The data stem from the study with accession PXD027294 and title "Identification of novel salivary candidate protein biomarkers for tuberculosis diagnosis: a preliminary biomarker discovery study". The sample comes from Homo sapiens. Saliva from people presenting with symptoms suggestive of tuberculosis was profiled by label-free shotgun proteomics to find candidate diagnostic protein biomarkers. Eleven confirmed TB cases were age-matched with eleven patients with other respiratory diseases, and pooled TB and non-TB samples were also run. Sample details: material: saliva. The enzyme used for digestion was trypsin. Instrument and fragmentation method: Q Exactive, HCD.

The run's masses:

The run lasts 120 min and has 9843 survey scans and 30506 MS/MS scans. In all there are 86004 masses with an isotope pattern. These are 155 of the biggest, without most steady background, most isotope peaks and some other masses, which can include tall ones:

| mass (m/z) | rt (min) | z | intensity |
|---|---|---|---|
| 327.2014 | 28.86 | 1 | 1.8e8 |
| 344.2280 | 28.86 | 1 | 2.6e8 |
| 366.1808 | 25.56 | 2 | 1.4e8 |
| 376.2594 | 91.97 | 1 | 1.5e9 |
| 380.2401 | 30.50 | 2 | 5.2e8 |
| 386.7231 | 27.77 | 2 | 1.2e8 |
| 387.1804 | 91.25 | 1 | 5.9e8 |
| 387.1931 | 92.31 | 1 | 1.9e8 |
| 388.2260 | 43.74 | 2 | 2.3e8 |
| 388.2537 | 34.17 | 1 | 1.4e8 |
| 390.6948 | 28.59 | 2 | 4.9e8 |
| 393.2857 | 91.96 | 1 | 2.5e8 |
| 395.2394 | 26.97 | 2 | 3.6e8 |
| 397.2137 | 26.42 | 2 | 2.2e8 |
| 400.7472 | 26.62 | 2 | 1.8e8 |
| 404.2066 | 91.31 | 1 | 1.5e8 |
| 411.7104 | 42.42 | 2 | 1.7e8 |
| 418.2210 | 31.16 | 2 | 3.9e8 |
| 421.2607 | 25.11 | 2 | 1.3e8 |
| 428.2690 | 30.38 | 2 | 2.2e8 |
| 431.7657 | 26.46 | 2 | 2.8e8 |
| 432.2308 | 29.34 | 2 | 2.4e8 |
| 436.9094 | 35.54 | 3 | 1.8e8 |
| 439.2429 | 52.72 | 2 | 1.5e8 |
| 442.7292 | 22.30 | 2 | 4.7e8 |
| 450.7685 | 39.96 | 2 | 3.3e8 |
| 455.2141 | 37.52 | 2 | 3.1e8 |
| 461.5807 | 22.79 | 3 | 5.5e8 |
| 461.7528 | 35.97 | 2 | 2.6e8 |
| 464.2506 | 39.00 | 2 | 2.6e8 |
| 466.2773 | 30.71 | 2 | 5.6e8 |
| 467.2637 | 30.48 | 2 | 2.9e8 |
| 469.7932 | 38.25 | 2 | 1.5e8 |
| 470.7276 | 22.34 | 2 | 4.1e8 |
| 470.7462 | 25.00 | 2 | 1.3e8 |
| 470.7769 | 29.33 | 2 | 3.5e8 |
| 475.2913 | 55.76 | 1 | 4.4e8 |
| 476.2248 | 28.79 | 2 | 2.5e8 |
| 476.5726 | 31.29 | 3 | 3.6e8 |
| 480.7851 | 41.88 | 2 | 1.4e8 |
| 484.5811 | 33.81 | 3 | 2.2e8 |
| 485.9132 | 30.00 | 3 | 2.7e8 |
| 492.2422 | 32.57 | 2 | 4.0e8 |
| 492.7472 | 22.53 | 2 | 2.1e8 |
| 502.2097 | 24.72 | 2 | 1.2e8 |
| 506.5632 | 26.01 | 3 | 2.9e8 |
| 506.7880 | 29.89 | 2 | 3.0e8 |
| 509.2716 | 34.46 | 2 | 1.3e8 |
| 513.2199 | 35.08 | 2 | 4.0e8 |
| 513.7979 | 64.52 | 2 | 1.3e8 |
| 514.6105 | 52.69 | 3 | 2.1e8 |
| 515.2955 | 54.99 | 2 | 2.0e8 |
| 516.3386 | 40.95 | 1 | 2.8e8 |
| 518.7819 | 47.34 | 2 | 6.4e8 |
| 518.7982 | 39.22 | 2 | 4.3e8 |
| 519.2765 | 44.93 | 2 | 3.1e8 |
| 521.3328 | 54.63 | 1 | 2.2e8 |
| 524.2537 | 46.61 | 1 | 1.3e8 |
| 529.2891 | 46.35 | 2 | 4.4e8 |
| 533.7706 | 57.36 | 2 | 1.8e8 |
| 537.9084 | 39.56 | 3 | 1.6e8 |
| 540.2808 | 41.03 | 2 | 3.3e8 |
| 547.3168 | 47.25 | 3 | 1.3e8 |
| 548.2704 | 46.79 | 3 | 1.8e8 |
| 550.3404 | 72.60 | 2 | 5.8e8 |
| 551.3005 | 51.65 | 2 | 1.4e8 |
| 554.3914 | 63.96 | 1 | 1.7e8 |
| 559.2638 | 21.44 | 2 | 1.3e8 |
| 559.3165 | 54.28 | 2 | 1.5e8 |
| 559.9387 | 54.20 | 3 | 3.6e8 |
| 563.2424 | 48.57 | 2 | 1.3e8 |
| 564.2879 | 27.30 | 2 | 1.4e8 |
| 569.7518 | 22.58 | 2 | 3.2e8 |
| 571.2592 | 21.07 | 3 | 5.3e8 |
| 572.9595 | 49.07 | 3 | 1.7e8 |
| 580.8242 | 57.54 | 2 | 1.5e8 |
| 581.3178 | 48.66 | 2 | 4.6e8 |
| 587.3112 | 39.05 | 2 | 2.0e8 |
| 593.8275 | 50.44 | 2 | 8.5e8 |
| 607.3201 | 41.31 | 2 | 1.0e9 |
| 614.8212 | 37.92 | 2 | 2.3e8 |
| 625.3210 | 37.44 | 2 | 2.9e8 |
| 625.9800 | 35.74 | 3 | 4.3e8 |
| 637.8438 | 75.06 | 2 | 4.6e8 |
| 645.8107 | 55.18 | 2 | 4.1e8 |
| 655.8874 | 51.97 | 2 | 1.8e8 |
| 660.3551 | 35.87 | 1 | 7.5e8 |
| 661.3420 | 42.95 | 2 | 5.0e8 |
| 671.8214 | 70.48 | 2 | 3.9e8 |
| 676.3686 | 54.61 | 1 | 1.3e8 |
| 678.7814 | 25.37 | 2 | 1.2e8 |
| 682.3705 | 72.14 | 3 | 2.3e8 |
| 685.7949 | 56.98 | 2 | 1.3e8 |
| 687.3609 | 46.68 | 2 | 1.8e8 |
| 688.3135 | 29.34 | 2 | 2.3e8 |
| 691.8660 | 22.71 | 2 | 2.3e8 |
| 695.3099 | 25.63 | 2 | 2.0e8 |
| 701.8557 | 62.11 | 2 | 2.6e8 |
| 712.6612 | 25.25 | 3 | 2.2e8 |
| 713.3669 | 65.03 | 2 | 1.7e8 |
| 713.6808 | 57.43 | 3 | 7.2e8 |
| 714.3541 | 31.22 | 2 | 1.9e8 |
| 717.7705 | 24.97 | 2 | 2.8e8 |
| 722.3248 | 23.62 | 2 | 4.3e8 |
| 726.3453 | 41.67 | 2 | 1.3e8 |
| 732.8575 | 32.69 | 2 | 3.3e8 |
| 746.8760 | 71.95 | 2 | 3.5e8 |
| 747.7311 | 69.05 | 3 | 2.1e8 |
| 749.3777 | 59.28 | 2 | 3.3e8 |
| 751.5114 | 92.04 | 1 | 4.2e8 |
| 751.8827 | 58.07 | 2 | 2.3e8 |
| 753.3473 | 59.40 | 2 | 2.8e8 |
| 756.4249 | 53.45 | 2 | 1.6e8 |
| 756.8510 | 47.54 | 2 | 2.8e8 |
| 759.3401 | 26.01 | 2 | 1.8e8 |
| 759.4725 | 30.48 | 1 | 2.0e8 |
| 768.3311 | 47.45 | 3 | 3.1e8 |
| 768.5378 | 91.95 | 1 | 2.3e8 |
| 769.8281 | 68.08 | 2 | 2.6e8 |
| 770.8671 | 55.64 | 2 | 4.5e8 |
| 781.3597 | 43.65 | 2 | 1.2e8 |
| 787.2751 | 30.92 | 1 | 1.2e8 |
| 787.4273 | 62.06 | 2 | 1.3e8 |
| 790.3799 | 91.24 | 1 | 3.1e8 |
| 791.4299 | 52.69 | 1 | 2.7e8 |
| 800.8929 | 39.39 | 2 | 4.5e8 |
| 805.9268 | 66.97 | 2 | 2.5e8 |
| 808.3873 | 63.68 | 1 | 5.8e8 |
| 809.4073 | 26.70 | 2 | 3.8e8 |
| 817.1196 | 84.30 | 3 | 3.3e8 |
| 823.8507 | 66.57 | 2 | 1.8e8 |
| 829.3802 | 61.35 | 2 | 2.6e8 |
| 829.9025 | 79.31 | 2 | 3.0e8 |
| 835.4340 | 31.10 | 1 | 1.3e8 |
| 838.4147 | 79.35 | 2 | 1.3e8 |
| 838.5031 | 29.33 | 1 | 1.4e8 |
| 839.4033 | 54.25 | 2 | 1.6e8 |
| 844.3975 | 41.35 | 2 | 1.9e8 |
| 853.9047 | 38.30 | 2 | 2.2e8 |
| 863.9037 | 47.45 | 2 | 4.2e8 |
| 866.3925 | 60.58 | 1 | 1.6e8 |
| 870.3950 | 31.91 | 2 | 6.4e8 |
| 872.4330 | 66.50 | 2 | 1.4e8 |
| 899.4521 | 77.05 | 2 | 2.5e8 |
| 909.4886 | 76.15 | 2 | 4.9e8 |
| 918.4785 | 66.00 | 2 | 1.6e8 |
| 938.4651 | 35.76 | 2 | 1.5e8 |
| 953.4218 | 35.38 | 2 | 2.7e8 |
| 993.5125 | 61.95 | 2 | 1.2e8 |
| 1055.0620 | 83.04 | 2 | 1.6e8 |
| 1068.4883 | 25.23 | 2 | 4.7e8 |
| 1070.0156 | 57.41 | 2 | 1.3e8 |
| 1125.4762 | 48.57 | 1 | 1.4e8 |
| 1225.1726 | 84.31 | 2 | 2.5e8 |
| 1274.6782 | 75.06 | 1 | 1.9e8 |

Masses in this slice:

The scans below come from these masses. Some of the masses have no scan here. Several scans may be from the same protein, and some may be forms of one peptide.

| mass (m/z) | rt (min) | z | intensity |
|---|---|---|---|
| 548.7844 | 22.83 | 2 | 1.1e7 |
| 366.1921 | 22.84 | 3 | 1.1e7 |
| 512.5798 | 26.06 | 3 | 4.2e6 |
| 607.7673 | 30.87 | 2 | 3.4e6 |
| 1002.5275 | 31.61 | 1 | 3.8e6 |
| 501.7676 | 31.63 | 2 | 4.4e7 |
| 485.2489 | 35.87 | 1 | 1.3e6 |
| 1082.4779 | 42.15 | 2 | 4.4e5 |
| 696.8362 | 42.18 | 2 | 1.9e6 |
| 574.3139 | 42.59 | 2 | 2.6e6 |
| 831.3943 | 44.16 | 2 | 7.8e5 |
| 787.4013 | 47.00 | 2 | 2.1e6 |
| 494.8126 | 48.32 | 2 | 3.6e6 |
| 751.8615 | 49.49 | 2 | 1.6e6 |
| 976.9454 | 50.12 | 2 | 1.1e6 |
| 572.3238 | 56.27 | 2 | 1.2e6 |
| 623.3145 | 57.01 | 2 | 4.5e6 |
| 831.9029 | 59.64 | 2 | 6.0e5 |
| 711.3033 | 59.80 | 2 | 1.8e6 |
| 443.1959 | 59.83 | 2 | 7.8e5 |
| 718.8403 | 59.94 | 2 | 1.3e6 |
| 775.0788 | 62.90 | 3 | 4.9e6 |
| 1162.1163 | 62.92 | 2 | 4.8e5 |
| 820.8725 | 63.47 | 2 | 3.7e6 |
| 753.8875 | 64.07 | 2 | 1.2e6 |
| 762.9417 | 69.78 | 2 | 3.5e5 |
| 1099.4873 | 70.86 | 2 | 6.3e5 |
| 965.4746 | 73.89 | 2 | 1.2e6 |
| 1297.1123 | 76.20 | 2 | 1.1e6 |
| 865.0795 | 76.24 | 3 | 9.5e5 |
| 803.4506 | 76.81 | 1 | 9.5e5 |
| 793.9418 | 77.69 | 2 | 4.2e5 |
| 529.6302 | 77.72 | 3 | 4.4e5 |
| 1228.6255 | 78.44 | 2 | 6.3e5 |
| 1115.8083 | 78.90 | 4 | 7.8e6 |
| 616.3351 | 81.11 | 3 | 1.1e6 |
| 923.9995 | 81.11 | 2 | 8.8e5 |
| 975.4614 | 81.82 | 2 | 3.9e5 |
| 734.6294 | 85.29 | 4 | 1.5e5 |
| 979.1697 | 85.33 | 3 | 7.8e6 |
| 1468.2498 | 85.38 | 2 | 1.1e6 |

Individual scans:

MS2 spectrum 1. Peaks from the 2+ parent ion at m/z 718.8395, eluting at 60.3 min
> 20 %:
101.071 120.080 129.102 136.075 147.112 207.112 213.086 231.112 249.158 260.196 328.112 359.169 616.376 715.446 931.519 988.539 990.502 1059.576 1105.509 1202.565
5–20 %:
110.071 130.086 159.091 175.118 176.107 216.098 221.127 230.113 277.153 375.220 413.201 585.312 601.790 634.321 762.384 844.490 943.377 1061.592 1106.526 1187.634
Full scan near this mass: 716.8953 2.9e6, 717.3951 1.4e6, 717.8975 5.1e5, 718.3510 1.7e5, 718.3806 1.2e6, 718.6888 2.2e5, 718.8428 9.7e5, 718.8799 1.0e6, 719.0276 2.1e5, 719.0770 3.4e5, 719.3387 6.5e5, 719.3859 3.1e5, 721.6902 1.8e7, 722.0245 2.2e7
Proposed peptide: SFPDDLQC(cam)VDLK, 99%
From: Kallikrein-1 (KLK1, P06870)
What each peak is:
y1	147.112
y2	260.196
y3	375.220
y5	634.321
y6	762.384
y8	990.502
y9	1105.509
y10	1202.565
y10^2	601.790
y1-H2O	129.102
y1-NH3	130.086
a2	207.112
internal PDD	328.112
imm Q	101.071
imm F	120.080

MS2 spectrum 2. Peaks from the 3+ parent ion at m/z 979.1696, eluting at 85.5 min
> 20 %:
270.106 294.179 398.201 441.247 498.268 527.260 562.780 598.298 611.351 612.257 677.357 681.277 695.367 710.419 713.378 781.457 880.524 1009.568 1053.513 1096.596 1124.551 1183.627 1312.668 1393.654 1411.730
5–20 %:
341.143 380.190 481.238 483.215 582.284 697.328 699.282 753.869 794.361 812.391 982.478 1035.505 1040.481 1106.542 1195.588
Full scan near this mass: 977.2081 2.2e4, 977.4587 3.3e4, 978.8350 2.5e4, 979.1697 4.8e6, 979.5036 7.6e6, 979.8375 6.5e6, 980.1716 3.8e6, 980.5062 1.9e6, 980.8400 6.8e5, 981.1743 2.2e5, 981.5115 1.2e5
Proposed peptide: TGPAATTLPDGAAAESLVESSEVAVIGFFK, 99%
From: Protein disulfide-isomerase (P4HB, P07237)
What each peak is:
y2	294.179
y3	441.247
y4	498.268
y5	611.351
y6	710.419
y7	781.457
y8	880.524
y9	1009.568
y10	1096.596
y11	1183.627
y12	1312.668
y13	1411.730
b5	398.201
b8	713.378
b11	982.478
b12	1053.513
b13	1124.551
b14	1195.588
b5-H2O	380.190
b6-H2O	481.238
b7-H2O	582.284
b8-H2O	695.367
b12-H2O	1035.505
b13-H2O	1106.542
b16-H2O	1393.654
internal PDG	270.106
internal PDGA	341.143
internal PDGAAA	483.215

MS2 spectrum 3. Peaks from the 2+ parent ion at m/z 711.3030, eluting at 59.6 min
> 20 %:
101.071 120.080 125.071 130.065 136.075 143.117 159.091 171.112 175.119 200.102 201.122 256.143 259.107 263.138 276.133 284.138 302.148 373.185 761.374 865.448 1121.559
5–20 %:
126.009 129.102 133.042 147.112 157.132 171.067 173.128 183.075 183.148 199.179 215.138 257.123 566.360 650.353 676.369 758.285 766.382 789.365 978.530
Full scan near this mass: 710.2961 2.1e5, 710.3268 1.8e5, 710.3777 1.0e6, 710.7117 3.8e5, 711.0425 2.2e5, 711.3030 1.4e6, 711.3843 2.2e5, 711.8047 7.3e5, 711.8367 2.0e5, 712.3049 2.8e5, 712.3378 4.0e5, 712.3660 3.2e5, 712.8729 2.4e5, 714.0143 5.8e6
Proposed peptide: SGAGTEDSAC(cam)IPWA, 60%
From: Ceruloplasmin (CP, P00450), if the peptide is right
What each peak is:
y2	276.133
y3	373.185
b9-H2O	758.285
imm C(cam)	133.042
imm W	159.091

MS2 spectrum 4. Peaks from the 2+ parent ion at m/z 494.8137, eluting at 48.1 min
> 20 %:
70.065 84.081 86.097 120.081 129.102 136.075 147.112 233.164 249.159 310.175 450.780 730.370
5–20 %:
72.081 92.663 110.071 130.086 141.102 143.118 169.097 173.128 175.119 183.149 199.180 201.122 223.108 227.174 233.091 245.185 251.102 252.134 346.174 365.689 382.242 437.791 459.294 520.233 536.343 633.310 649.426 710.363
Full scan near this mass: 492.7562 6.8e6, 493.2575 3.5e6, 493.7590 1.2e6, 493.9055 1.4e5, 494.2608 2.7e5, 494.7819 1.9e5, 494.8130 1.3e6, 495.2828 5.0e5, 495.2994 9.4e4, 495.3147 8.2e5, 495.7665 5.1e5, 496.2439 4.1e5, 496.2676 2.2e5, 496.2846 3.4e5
Proposed peptide: APK(carb)LLIYK, 85%
From: Immunoglobulin kappa variable 1-5 (IGKV1-5, P01602)
What each peak is:
y1	147.112
y2	310.175
y4	536.343
y5	649.426
y7^2	459.294
b2	169.097
y1-H2O	129.102
y1-NH3	130.086
y7-NH3^2	450.780
a2	141.102
internal LL-CO	199.180
internal LL	227.174
internal PK(carb)L	382.242
imm P	70.065
imm K-NH3	84.081
imm L/I	86.097
imm Y	136.075

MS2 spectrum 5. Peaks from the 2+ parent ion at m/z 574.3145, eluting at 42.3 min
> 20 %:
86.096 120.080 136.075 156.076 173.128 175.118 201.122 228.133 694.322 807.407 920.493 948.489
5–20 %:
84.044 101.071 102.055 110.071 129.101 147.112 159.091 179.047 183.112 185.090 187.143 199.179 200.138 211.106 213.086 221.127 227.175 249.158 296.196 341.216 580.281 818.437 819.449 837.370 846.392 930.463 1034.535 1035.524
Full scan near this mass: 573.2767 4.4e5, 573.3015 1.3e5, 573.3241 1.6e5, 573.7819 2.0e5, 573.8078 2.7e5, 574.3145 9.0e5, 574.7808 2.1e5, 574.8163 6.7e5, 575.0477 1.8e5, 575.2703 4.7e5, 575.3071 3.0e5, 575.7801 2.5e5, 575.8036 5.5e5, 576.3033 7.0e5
Proposed peptide: INLLNNYQR, 99%
From: Uridylate-specific endoribonuclease (ENDOU, P21128)
What each peak is:
y1	175.118
y4	580.281
y5	694.322
y6	807.407
y7	920.493
y8	1034.535
b2	228.133
b3	341.216
b2-NH3	211.106
a2	200.138
internal LL-CO	199.179
internal LL	227.175
imm Q-NH3	84.044
imm L/I	86.096
imm Q	101.071
imm Y	136.075

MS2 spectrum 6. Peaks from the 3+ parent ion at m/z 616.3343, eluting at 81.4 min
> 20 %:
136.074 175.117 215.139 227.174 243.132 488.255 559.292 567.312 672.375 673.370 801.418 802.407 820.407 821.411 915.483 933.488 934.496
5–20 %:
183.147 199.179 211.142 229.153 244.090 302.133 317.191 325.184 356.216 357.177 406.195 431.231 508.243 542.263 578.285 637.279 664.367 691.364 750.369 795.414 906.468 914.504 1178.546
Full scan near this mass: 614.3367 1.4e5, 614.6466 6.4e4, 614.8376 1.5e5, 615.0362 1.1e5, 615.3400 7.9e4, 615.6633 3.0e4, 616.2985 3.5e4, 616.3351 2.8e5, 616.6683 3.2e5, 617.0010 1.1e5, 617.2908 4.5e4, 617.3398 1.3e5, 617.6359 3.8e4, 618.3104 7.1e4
Proposed peptide: LEYLTAEILELAGNAAR, 99%
From: Histone H2A type 1-B/E (H2AC4, P04908) (or a close relative)
What each peak is:
y1	175.117
y3	317.191
y4	431.231
y5	488.255
y6	559.292
y7	672.375
y8	801.418
y9	914.504
b2	243.132
b3	406.195
b6	691.364
b7	820.407
b8	933.488
y6-NH3	542.263
b8-H2O	915.483
a2	215.139
internal IL-CO	199.179
internal IL	227.174
internal TAE	302.133
internal EIL	356.216
imm Y	136.074
b8 M+1	934.496

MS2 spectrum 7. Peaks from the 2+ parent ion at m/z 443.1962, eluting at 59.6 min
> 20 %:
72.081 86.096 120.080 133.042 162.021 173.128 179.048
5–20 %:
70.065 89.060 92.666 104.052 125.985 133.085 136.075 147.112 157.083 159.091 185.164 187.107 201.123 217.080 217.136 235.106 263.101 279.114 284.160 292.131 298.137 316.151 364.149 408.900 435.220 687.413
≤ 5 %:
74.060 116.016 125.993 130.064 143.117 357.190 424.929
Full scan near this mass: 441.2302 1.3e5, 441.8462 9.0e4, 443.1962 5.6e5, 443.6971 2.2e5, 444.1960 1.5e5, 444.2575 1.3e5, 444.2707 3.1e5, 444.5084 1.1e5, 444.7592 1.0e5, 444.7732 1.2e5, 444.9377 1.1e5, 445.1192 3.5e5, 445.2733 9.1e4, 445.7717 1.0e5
Proposed peptide: VTDFMLC(cam), 85%
From: Kallikrein-1 (KLK1, P06870)
What each peak is:
y1	179.048
y2	292.131
b2	201.123
b3	316.151
b3-H2O	298.137
a2	173.128
internal TD	217.080
internal DF-CO	235.106
internal DF	263.101
internal FM	279.114
internal TDF	364.149
imm V	72.081
imm T	74.060
imm L/I	86.096
imm M	104.052
imm F	120.080
imm C(cam)	133.042

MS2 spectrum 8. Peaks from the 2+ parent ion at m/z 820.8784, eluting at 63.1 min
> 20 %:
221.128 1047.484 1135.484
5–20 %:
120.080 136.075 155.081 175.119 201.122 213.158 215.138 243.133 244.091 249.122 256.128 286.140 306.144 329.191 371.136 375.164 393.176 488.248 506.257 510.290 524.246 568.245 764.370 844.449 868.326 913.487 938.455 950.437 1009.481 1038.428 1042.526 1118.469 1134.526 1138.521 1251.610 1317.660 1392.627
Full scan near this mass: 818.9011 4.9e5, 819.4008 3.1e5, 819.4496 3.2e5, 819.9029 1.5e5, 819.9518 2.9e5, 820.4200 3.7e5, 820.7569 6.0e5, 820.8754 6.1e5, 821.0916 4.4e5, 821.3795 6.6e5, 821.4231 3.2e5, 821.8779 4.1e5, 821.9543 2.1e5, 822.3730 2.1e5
Proposed peptide: TFGSLPGLSMC(cam)AEDR, 90%
From: Ceruloplasmin (CP, P00450)
What each peak is:
y1	175.119
y7	868.326
y9	1038.428
y10	1135.484
y10^2	568.245
y13	1392.627
b2	249.122
b3	306.144
b4	393.176
b5	506.257
b4-H2O	375.164
b5-H2O	488.248
a2	221.128
internal PG	155.081
internal SL	201.122
imm F	120.080

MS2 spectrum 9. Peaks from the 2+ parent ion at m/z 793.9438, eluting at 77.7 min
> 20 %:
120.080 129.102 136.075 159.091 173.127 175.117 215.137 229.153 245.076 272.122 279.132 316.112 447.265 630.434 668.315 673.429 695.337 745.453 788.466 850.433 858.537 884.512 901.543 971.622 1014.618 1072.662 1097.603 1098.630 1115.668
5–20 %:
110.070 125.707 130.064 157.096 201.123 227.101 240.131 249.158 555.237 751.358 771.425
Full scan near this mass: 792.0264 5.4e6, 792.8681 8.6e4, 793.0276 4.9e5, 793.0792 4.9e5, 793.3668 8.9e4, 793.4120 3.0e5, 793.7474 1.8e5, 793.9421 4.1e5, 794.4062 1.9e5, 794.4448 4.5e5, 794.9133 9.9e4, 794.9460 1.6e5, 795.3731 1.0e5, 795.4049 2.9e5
Proposed peptide: GVDEATIIDILTK(carb)R, 90%
From: Annexin A1 (ANXA1, P04083)
What each peak is:
y1	175.117
y3	447.265
y5	673.429
y6	788.466
y7	901.543
y8	1014.618
y9	1115.668
b2	157.096
b3	272.122
y6-NH3	771.425
y7-NH3	884.512
y9-NH3	1098.630
b6-H2O	555.237
b7-H2O	668.315
a2	129.102
internal DEA	316.112

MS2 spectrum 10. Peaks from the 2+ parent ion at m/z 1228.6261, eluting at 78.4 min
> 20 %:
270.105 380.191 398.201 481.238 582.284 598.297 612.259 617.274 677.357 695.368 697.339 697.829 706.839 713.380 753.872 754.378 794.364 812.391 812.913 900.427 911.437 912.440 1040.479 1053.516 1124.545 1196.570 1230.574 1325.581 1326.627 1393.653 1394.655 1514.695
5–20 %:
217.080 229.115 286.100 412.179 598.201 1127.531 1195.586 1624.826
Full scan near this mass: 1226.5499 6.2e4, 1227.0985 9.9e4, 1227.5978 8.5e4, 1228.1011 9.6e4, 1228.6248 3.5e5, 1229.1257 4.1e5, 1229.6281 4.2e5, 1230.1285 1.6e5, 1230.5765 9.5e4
Compared with scan 2, this peptide measures about 479.25 Da lighter. The peaks in common include scan 2's b5, b8, b12, b13 and b14.
Proposed peptide: TGPAATTLPDGAAAESLVESSEVAVI, 60%
From: Protein disulfide-isomerase (P4HB, P07237), if the peptide is right
What each peak is:
b5	398.201
b8	713.380
b12	1053.516
b13	1124.545
b14	1195.586
b5-H2O	380.191
b6-H2O	481.238
b7-H2O	582.284
b8-H2O	695.368
b16-H2O	1393.653
internal PDG	270.105
internal PDGAA	412.179
b16-H2O M+1	1394.655

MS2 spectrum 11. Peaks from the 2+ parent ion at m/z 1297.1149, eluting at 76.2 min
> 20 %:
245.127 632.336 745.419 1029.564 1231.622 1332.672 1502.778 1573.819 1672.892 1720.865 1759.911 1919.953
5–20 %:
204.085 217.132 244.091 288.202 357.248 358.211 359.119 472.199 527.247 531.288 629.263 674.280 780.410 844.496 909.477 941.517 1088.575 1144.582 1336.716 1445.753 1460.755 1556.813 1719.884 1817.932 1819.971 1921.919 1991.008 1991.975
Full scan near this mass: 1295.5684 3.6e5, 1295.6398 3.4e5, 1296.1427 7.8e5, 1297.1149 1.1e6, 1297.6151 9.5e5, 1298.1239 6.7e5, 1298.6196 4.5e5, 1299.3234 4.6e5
Proposed peptide: LNEDMAC(cam)SVAGITSDANVLTNELR, 99%
From: Proteasome subunit alpha type-4 (PSMA4, P25789)
What each peak is:
y2	288.202
y4	531.288
y5	632.336
y6	745.419
y7	844.496
y9	1029.564
y10	1144.582
y11	1231.622
y12	1332.672
y13	1445.753
y14	1502.778
y15	1573.819
y16	1672.892
y17	1759.911
y18	1919.953
b4	472.199
b6	674.280
internal NE	244.091
internal NED	359.119

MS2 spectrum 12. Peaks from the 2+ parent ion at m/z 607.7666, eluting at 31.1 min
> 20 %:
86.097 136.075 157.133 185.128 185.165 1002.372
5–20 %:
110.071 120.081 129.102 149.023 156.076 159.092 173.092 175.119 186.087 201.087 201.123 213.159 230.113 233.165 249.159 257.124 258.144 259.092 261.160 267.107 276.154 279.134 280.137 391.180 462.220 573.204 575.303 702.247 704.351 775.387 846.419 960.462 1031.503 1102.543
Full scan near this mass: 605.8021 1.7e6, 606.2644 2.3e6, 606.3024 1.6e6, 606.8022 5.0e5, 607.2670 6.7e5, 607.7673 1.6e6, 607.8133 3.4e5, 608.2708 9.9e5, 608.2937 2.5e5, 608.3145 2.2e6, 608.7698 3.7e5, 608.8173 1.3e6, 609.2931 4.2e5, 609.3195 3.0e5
Proposed peptide: IVGGWEC(cam)EQH, 75%
From: Kallikrein-1 (KLK1, P06870), if the peptide is right
What each peak is:
y1	156.076
y4	573.204
y5	702.247
y8	1002.372
b2	213.159
y2-NH3	267.107
a2	185.165
imm L/I	86.097
imm H	110.071
imm W	159.092

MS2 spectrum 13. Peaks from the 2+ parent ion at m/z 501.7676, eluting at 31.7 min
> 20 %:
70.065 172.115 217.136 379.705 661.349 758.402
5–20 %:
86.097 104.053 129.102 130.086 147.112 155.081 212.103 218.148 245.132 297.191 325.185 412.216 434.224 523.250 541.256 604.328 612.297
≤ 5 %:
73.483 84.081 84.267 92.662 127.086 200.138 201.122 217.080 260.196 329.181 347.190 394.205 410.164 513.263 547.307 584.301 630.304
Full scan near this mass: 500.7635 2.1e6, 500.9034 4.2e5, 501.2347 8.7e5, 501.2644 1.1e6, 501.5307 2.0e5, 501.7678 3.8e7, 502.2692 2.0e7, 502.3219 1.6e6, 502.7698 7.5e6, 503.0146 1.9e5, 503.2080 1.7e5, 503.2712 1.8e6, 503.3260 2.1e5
Proposed peptide: MIPGGLSEAK, 99%
From: Cystatin-A (CSTA, P01040)
What each peak is:
y1	147.112
y2	218.148
y3	347.190
y4	434.224
y5	547.307
y6	604.328
y7	661.349
y8	758.402
y8^2	379.705
b2	245.132
y1-H2O	129.102
y1-NH3	130.086
y2-H2O	200.138
y2-NH3	201.122
y3-H2O	329.181
a2	217.136
internal PG-CO	127.086
internal PG	155.081
internal PGG	212.103
internal SE	217.080
internal IPGG	325.185
internal PGGLS	412.216
internal PGGLSE	541.256
imm P	70.065
imm K-NH3	84.081
imm L/I	86.097
imm M	104.053

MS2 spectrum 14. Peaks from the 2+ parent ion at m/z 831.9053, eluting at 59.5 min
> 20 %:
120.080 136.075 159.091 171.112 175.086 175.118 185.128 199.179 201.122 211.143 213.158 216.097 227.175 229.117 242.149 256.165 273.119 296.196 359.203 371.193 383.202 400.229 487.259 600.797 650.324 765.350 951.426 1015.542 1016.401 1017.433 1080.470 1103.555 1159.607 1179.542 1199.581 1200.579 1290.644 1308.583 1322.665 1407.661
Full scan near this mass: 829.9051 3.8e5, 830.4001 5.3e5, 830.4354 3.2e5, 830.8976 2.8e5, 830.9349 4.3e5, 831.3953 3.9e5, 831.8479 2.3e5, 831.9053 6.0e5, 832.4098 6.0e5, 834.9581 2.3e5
Proposed peptide: IAAVEVEWDYSPQR, 90%
From: Ceruloplasmin (CP, P00450)
What each peak is:
y1	175.118
y3	400.229
y4	487.259
y5	650.324
y6	765.350
y7	951.426
y8	1080.470
y9	1179.542
y10	1308.583
y11	1407.661
b2	185.128
b3	256.165
y3-NH3	383.202
internal AV	171.112
internal VE-CO	201.122
internal VE	229.117
internal AAV	242.149
internal AAVE	371.193
imm Y	136.075
imm W	159.091

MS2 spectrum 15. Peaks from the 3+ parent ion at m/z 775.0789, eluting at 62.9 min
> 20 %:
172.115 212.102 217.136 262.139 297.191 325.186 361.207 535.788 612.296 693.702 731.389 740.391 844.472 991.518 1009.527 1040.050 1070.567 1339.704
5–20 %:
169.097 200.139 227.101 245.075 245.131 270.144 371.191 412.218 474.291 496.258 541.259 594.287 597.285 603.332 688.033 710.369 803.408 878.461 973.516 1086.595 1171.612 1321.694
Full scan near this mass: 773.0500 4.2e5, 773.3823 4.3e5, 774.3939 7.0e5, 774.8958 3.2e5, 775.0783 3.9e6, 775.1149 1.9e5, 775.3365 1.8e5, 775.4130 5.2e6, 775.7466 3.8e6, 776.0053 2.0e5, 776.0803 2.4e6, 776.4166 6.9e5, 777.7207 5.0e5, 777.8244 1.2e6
Proposed peptide: MIPGGLSEAKPATPEIQEIVDK, 99%
From: Cystatin-A (CSTA, P01040)
What each peak is:
y2	262.139
y3	361.207
y4	474.291
y5	603.332
y6	731.389
y7	844.472
y8	973.516
y9	1070.567
y9^2	535.788
y10	1171.612
y12	1339.704
y19^2	991.518
y20^2	1040.050
y20^3	693.702
b2	245.131
y12-H2O	1321.694
a2	217.136
internal PA	169.097
internal AK	200.139
internal PGG	212.102
internal PE	227.101
internal PAT	270.144
internal AKP	297.191
internal IPGG	325.186
internal EIQ	371.191
internal PGGLS	412.218
internal PGGLSE	541.259
internal PEIQE	597.285
internal PEIQEI	710.369

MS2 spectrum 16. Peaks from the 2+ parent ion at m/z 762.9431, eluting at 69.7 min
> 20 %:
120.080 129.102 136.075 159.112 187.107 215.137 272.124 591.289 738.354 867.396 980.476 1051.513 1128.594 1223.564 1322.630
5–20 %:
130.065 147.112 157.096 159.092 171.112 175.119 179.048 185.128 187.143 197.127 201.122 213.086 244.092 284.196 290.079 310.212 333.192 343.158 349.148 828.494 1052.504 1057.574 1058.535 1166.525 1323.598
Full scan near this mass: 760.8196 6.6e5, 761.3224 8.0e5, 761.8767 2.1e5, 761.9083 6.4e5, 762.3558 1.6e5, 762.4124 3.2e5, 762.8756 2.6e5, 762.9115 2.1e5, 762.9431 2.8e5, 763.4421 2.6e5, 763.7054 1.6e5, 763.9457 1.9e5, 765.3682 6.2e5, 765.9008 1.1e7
Proposed peptide: LGILANDGVLLAAER, 85%
From: Proteasome subunit alpha type-4 (PSMA4, P25789)
What each peak is:
y1	175.119
y8	828.494
y10	1057.574
y11	1128.594
b2	171.112
b3	284.196

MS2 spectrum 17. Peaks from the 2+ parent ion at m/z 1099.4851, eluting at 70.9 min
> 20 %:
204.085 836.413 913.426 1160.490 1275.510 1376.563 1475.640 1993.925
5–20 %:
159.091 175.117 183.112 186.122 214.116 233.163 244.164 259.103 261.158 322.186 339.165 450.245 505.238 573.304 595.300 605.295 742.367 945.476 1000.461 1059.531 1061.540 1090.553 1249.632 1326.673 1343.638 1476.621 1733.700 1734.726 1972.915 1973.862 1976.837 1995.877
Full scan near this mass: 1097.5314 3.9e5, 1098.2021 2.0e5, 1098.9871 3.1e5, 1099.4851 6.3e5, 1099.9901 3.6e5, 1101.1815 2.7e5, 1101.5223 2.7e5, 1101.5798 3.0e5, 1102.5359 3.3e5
Proposed peptide: not identified

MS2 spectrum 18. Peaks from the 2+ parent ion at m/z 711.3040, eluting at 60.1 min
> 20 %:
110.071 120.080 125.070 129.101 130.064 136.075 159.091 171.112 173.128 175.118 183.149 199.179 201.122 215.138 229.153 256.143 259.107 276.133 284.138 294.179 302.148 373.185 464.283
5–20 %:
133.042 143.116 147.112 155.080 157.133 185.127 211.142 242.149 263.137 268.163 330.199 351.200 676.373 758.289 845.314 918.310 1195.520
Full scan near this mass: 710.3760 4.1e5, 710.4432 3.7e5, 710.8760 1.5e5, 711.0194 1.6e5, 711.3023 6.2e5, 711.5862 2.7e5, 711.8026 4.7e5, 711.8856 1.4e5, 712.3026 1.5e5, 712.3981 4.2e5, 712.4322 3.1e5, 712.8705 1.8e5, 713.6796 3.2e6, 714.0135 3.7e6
Proposed peptide: SGAGTEDSAC(cam)IPWA, 60%
From: Ceruloplasmin (CP, P00450), if the peptide is right
What each peak is:
y2	276.133
y3	373.185
b9-H2O	758.289
b10-H2O	918.310
imm C(cam)	133.042
imm W	159.091

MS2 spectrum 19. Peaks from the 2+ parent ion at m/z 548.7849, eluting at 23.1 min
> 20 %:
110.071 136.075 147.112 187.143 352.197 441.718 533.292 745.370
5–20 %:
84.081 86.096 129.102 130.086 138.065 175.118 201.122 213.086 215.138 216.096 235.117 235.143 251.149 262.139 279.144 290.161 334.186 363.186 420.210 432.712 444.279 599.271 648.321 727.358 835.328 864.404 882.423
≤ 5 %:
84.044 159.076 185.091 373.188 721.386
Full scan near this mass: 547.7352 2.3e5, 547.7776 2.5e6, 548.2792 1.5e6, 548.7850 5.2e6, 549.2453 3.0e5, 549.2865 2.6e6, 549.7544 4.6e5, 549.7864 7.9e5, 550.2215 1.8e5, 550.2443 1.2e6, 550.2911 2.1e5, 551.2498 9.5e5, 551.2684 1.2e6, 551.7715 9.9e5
Proposed peptide: TLHPDLGTDK, 99%
From: L-lactate dehydrogenase A chain (LDHA, P00338)
What each peak is:
y1	147.112
y2	262.139
y3	363.186
y4	420.210
y5	533.292
y6	648.321
y7	745.370
y7^2	373.188
y8	882.423
y8^2	441.718
b2	215.138
b3	352.197
y1-H2O	129.102
y1-NH3	130.086
y7-H2O	727.358
y8-H2O^2	432.712
b3-H2O	334.186
a2	187.143
internal GT	159.076
internal PD-CO	185.091
internal PD	213.086
internal HP	235.117
internal LH	251.149
imm K-NH3	84.081
imm L/I	86.096
imm H	110.071

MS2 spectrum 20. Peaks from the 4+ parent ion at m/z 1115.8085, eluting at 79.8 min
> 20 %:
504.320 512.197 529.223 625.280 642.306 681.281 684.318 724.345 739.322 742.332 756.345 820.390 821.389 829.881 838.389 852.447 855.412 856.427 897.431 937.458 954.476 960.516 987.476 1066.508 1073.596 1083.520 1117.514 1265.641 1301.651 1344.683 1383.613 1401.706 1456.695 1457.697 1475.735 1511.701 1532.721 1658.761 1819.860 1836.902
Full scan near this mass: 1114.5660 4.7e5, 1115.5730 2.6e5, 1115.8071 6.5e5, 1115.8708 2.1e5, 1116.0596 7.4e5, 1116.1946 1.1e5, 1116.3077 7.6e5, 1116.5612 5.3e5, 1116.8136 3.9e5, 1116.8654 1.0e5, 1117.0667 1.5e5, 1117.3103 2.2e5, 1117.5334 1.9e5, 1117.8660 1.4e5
Proposed peptide: LGEDNINVVEGNEQFISASK(carb)SIVHPSYNSNTLNNDIMLIK, 35%
From: Serine protease 1 (PRSS1, P00760, Bos taurus), a common contaminant, if the peptide is right
What each peak is:
y4	504.320
y8	960.516
y9	1073.596
y16	1836.902
y17^2	987.476
y23^2	1301.651
y25^2	1401.706
b5	529.223
b6	642.306
b7	756.345
b8	855.412
b9	954.476
b10	1083.520
b13	1383.613
b14	1511.701
b15	1658.761
y16-NH3	1819.860
b5-NH3	512.197
b6-NH3	625.280
b7-NH3	739.322
b8-NH3	838.389
b9-NH3	937.458
b10-NH3	1066.508

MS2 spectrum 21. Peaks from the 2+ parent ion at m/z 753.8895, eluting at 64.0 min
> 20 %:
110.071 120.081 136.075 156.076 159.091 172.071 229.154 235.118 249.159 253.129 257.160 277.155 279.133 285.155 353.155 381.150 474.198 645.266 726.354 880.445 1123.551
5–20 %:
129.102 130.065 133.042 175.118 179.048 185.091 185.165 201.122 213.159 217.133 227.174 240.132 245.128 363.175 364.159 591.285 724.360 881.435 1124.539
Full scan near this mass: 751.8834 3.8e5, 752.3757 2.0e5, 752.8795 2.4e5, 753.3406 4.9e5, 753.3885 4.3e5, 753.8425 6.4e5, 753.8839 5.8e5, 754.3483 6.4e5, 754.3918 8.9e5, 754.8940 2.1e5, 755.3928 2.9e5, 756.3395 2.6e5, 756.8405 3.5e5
Proposed peptide: GNIVGWGVTEIQPH, 99%
From: Pentraxin-related protein PTX3 (PTX3, P26022)
What each peak is:
y1	156.076
y2	253.129
y6	724.360
y8	880.445
y10	1123.551
b2	172.071
b3	285.155
y2-H2O	235.118
y3-H2O	363.175
y3-NH3	364.159
a3	257.160
imm H	110.071
imm W	159.091

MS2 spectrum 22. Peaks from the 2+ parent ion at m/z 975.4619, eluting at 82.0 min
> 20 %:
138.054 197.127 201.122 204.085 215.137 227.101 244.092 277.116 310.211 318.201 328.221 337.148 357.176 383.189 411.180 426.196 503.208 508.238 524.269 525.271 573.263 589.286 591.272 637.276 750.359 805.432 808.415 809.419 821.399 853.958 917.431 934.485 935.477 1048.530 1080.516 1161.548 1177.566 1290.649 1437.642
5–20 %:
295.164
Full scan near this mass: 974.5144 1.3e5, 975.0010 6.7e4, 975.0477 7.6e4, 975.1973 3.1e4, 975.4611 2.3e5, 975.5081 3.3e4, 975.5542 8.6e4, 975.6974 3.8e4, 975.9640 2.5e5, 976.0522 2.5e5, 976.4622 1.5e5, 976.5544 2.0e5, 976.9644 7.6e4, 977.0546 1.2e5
Proposed peptide: EVGSAFIGSSPEFEFALY, 60%
From: Uridylate-specific endoribonuclease (ENDOU, P21128), if the peptide is right
What each peak is:
y2	295.164
b6	591.272
b12	1161.548
b14	1437.642
b5-H2O	426.196
b6-H2O	573.263
b10-H2O	917.431
a2	201.122

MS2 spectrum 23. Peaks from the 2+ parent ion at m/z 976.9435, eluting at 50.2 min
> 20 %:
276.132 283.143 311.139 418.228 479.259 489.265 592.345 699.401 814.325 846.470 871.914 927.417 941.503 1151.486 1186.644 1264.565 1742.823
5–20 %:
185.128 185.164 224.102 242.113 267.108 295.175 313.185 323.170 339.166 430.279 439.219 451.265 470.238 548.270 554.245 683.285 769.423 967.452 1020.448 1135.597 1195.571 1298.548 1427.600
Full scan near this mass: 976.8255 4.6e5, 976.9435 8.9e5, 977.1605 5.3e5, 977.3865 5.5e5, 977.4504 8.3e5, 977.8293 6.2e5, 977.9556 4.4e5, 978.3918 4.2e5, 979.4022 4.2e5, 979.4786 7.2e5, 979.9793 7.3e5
Proposed peptide: LAVNQENEQLMEDYEK, 90%
From: Alpha-actinin-1 (ACTN1, P12814)
What each peak is:
y3	439.219
y4	554.245
y5	683.285
y6	814.325
y7	927.417
y10	1298.548
y11	1427.600
b2	185.128

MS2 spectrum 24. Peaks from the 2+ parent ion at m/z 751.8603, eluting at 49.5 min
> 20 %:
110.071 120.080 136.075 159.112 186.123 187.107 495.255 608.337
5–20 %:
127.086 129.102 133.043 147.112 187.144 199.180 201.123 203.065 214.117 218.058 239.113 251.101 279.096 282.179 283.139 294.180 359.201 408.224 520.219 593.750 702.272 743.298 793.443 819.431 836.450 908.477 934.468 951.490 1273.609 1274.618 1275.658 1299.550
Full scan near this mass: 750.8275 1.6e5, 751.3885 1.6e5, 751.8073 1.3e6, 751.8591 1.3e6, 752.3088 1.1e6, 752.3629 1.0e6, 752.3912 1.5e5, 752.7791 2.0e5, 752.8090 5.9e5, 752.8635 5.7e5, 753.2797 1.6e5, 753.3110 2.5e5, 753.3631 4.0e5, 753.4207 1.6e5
Proposed peptide: SVSDYDGK(carb)LSNFK, 90%
From: Protein disulfide-isomerase (P4HB, P07237)
What each peak is:
y1	147.112
y2	294.180
y3	408.224
y4	495.255
y5	608.337
y7	836.450
y8	951.490
b2	187.107
y1-H2O	129.102
y7-NH3	819.431
y8-NH3	934.468
a2	159.112
internal LS	201.123
internal SD	203.065
internal DY-CO	251.101
internal DY	279.096
imm F	120.080
imm Y	136.075

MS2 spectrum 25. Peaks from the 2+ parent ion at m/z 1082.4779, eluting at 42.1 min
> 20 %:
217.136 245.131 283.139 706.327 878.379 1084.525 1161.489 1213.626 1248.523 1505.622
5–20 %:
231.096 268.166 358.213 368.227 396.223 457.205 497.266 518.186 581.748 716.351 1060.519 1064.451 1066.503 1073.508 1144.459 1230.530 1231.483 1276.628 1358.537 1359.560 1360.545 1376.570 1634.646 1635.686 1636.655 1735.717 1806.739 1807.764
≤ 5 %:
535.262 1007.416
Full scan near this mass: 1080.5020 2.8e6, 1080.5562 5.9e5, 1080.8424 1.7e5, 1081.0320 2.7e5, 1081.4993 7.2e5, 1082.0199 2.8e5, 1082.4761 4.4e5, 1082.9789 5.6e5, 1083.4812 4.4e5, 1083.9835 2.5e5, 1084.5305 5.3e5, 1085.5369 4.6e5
Proposed peptide: MLLATEEQSPGEGDGNC(cam)VTR, 90%
From: Ceruloplasmin (CP, P00450)
What each peak is:
y4	535.262
y6	706.327
y8	878.379
y9	1007.416
y10	1064.451
y11	1161.489
y12	1248.523
y13	1376.570
y14	1505.622
y15	1634.646
y16	1735.717
y17	1806.739
b2	245.131
b3	358.213
y11-NH3	1144.459
y12-H2O	1230.530
y12-NH3	1231.483
y13-NH3	1359.560
a2	217.136
internal TE	231.096

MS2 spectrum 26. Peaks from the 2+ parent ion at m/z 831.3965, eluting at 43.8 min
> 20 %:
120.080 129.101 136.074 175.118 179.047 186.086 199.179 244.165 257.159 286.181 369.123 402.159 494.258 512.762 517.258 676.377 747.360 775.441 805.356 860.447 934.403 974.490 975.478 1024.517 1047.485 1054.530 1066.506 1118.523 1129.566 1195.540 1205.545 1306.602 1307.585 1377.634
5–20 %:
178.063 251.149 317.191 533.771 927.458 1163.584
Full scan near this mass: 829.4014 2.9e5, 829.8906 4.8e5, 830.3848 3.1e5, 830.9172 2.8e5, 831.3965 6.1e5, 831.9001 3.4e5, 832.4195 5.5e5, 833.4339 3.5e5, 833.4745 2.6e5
Proposed peptide: no reliable match

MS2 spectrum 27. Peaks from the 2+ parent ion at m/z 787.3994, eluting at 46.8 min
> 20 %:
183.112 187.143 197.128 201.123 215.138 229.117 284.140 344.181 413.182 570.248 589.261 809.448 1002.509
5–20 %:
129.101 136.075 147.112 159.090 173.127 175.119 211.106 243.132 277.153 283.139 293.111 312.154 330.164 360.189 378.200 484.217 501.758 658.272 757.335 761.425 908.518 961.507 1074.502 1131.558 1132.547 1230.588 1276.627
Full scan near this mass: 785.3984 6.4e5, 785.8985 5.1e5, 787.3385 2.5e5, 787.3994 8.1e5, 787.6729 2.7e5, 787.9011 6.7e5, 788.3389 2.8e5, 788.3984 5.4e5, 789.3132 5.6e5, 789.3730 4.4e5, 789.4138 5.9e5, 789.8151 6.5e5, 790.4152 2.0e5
Proposed peptide: TLEVEPSDTIENVK, 80%
From: Ubiquitin-ribosomal protein eL40 fusion protein (UBA52, P62987) (or a close relative), if the peptide is right
What each peak is:
y1	147.112
y9	1002.509
y9^2	501.758
y10	1131.558
b2	215.138
b3	344.181
y1-H2O	129.101
b2-H2O	197.128
a2	187.143
internal DTI-H2O	312.154
internal DTI	330.164

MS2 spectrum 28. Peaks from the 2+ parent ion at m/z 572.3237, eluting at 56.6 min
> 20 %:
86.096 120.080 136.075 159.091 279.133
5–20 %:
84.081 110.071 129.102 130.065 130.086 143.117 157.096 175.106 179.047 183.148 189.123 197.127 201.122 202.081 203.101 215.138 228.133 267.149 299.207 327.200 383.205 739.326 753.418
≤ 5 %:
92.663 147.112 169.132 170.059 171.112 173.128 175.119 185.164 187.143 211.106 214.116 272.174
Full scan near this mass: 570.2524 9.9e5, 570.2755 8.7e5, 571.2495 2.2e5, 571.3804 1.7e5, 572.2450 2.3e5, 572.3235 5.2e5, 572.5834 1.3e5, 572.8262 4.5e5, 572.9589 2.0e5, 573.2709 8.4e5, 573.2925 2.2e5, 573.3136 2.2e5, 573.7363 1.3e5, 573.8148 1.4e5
Proposed peptide: no reliable match

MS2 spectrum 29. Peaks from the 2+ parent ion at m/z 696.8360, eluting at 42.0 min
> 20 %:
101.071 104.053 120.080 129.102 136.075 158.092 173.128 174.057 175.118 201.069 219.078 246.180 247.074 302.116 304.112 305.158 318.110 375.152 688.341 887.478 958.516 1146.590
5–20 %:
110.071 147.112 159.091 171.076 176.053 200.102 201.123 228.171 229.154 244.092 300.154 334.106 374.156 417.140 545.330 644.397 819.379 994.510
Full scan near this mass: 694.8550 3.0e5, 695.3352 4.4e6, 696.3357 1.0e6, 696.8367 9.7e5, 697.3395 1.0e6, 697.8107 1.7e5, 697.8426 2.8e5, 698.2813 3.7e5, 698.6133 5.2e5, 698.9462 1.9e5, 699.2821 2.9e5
Proposed peptide: MDSTANEVEAVKV, 99%
From: Protein disulfide-isomerase (P4HB, P07237)
What each peak is:
y2	246.180
y5	545.330
y6	644.397
y8	887.478
y9	958.516
y11	1146.590
b2	247.074
b3	334.106
y2-H2O	228.171
y2-NH3	229.154
b4-H2O	417.140
a2	219.078
internal VEA	300.154
internal DST	304.112
internal DSTA	375.152
imm M	104.053

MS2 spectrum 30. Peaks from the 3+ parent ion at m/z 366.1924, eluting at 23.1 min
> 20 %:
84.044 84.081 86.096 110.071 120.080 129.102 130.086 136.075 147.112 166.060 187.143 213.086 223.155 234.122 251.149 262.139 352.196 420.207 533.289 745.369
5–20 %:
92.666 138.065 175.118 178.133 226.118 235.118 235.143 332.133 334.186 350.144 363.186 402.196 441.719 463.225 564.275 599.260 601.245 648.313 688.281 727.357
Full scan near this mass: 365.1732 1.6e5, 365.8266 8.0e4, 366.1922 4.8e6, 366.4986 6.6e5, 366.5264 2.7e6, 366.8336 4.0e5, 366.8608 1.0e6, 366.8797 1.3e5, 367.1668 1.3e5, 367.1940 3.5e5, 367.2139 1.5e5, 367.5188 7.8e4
The same neutral mass as scan 19, at another charge and at about the same time. Recurring here: scan 19's y1, y2, y3, y4, y5, y6, y7 and y8^2.
Proposed peptide: TLHPDLGTDK, 99%
From: L-lactate dehydrogenase A chain (LDHA, P00338)
What each peak is:
y1	147.112
y2	262.139
y3	363.186
y4	420.207
y5	533.289
y6	648.313
y7	745.369
y8^2	441.719
b3	352.196
b5	564.275
y1-H2O	129.102
y1-NH3	130.086
y4-H2O	402.196
y7-H2O	727.357
b3-H2O	334.186
a2	187.143
internal PD	213.086
internal LH-CO	223.155
internal HP	235.118
internal LH	251.149
internal HPD	350.144
internal LHPD	463.225
internal PDLGTD	599.260
imm K-NH3	84.081
imm L/I	86.096
imm H	110.071

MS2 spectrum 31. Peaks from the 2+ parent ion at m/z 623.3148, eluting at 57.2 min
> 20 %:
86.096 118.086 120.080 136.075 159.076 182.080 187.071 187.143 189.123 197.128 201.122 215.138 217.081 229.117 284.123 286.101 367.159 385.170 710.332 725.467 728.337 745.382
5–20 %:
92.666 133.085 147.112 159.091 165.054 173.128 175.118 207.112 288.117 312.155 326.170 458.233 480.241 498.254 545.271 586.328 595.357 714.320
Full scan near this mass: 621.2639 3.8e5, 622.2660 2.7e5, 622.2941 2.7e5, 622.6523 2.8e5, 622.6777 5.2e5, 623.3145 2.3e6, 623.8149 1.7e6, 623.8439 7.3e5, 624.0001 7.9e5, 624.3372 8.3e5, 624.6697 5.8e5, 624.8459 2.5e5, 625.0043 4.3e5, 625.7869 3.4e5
Proposed peptide: LTEPADTITDAV, 75%
From: Kallikrein-1 (KLK1, P06870), if the peptide is right
What each peak is:
y1	118.086
y2	189.123
b2	215.138
b7	728.337
b2-H2O	197.128
b3-H2O	326.170
b7-H2O	710.332
a2	187.143
internal PAD	284.123
internal ADT	288.117
internal PADT	385.170
internal PADTI	498.254
imm L/I	86.096

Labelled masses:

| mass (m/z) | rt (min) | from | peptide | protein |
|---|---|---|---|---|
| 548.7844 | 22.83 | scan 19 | TLHPDLGTDK | LDHA |
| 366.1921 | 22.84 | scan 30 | TLHPDLGTDK | LDHA |
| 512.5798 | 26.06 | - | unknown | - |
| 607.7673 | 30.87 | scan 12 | IVGGWEC(cam)EQH (uncertain) | KLK1, if the peptide is right |
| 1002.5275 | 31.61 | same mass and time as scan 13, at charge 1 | MIPGGLSEAK | CSTA |
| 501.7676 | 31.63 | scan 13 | MIPGGLSEAK | CSTA |
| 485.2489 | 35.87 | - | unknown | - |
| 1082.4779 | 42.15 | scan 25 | MLLATEEQSPGEGDGNC(cam)VTR | CP |
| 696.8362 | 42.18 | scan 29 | MDSTANEVEAVKV | P4HB |
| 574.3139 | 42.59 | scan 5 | INLLNNYQR | ENDOU |
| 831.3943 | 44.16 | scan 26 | unknown | - |
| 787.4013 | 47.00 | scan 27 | TLEVEPSDTIENVK (uncertain) | UBA52 (or a close relative), if the peptide is right |
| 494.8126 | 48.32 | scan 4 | APK(carb)LLIYK | IGKV1-5 |
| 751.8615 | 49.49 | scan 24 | SVSDYDGK(carb)LSNFK | P4HB |
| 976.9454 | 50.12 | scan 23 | LAVNQENEQLMEDYEK | ACTN1 |
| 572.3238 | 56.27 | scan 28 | unknown | - |
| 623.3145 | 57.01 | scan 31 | LTEPADTITDAV (uncertain) | KLK1, if the peptide is right |
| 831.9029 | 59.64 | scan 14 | IAAVEVEWDYSPQR | CP |
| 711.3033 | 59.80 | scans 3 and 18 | SGAGTEDSAC(cam)IPWA (uncertain) | CP, if the peptide is right |
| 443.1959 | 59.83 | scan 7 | VTDFMLC(cam) | KLK1 |
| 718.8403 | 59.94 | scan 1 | SFPDDLQC(cam)VDLK | KLK1 |
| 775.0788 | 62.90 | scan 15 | MIPGGLSEAKPATPEIQEIVDK | CSTA |
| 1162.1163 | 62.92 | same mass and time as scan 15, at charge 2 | MIPGGLSEAKPATPEIQEIVDK | CSTA |
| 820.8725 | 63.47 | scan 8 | TFGSLPGLSMC(cam)AEDR | CP |
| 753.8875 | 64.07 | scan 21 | GNIVGWGVTEIQPH | PTX3 |
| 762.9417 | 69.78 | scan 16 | LGILANDGVLLAAER | PSMA4 |
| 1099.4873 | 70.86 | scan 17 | unknown | - |
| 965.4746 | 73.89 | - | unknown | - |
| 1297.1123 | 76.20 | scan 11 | LNEDMAC(cam)SVAGITSDANVLTNELR | PSMA4 |
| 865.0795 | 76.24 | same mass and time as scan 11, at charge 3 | LNEDMAC(cam)SVAGITSDANVLTNELR | PSMA4 |
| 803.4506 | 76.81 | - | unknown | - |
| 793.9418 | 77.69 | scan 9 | GVDEATIIDILTK(carb)R | ANXA1 |
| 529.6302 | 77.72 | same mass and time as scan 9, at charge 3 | GVDEATIIDILTK(carb)R | ANXA1 |
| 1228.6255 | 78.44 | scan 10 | TGPAATTLPDGAAAESLVESSEVAVI (uncertain) | P4HB, if the peptide is right |
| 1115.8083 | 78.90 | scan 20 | LGEDNINVVEGNEQFISASK(carb)SIVHPSYNSNTLNNDIMLIK (only a guess) | PRSS1 of Bos taurus, a contaminant, if the peptide is right |
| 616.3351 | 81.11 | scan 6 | LEYLTAEILELAGNAAR | H2AC4 (or a close relative) |
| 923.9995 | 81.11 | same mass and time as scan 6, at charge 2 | LEYLTAEILELAGNAAR | H2AC4 (or a close relative) |
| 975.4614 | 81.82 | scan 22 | EVGSAFIGSSPEFEFALY (uncertain) | ENDOU, if the peptide is right |
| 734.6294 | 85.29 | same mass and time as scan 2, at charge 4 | TGPAATTLPDGAAAESLVESSEVAVIGFFK | P4HB |
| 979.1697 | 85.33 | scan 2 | TGPAATTLPDGAAAESLVESSEVAVIGFFK | P4HB |
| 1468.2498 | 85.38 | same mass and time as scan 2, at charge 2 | TGPAATTLPDGAAAESLVESSEVAVIGFFK | P4HB |

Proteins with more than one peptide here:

- Scans 1 and 7: 2 peptides of Kallikrein-1 (KLK1, P06870). These scans cover residues 167-178 and 193-199 of its 262 residues. Scans 12 and 31 may belong here too.
- Scans 2, 24 and 29: 3 peptides of Protein disulfide-isomerase (P4HB, P07237). These scans cover residues 133-162, 264-276 and 425-437 of its 508 residues. Scan 10 may belong here too.
- Scans 8, 14 and 25: 3 peptides of Ceruloplasmin (CP, P00450). These scans cover residues 158-177, 266-280 and 736-749 of its 1065 residues. Scans 3 and 18 may belong here too.
- Scans 11 and 16: 2 peptides of Proteasome subunit alpha type-4 (PSMA4, P25789). These scans cover residues 35-49 and 68-91 of its 261 residues.
- Scans 13 and 15: 2 peptides of Cystatin-A (CSTA, P01040). These scans cover residues 1-22 of its 98 residues.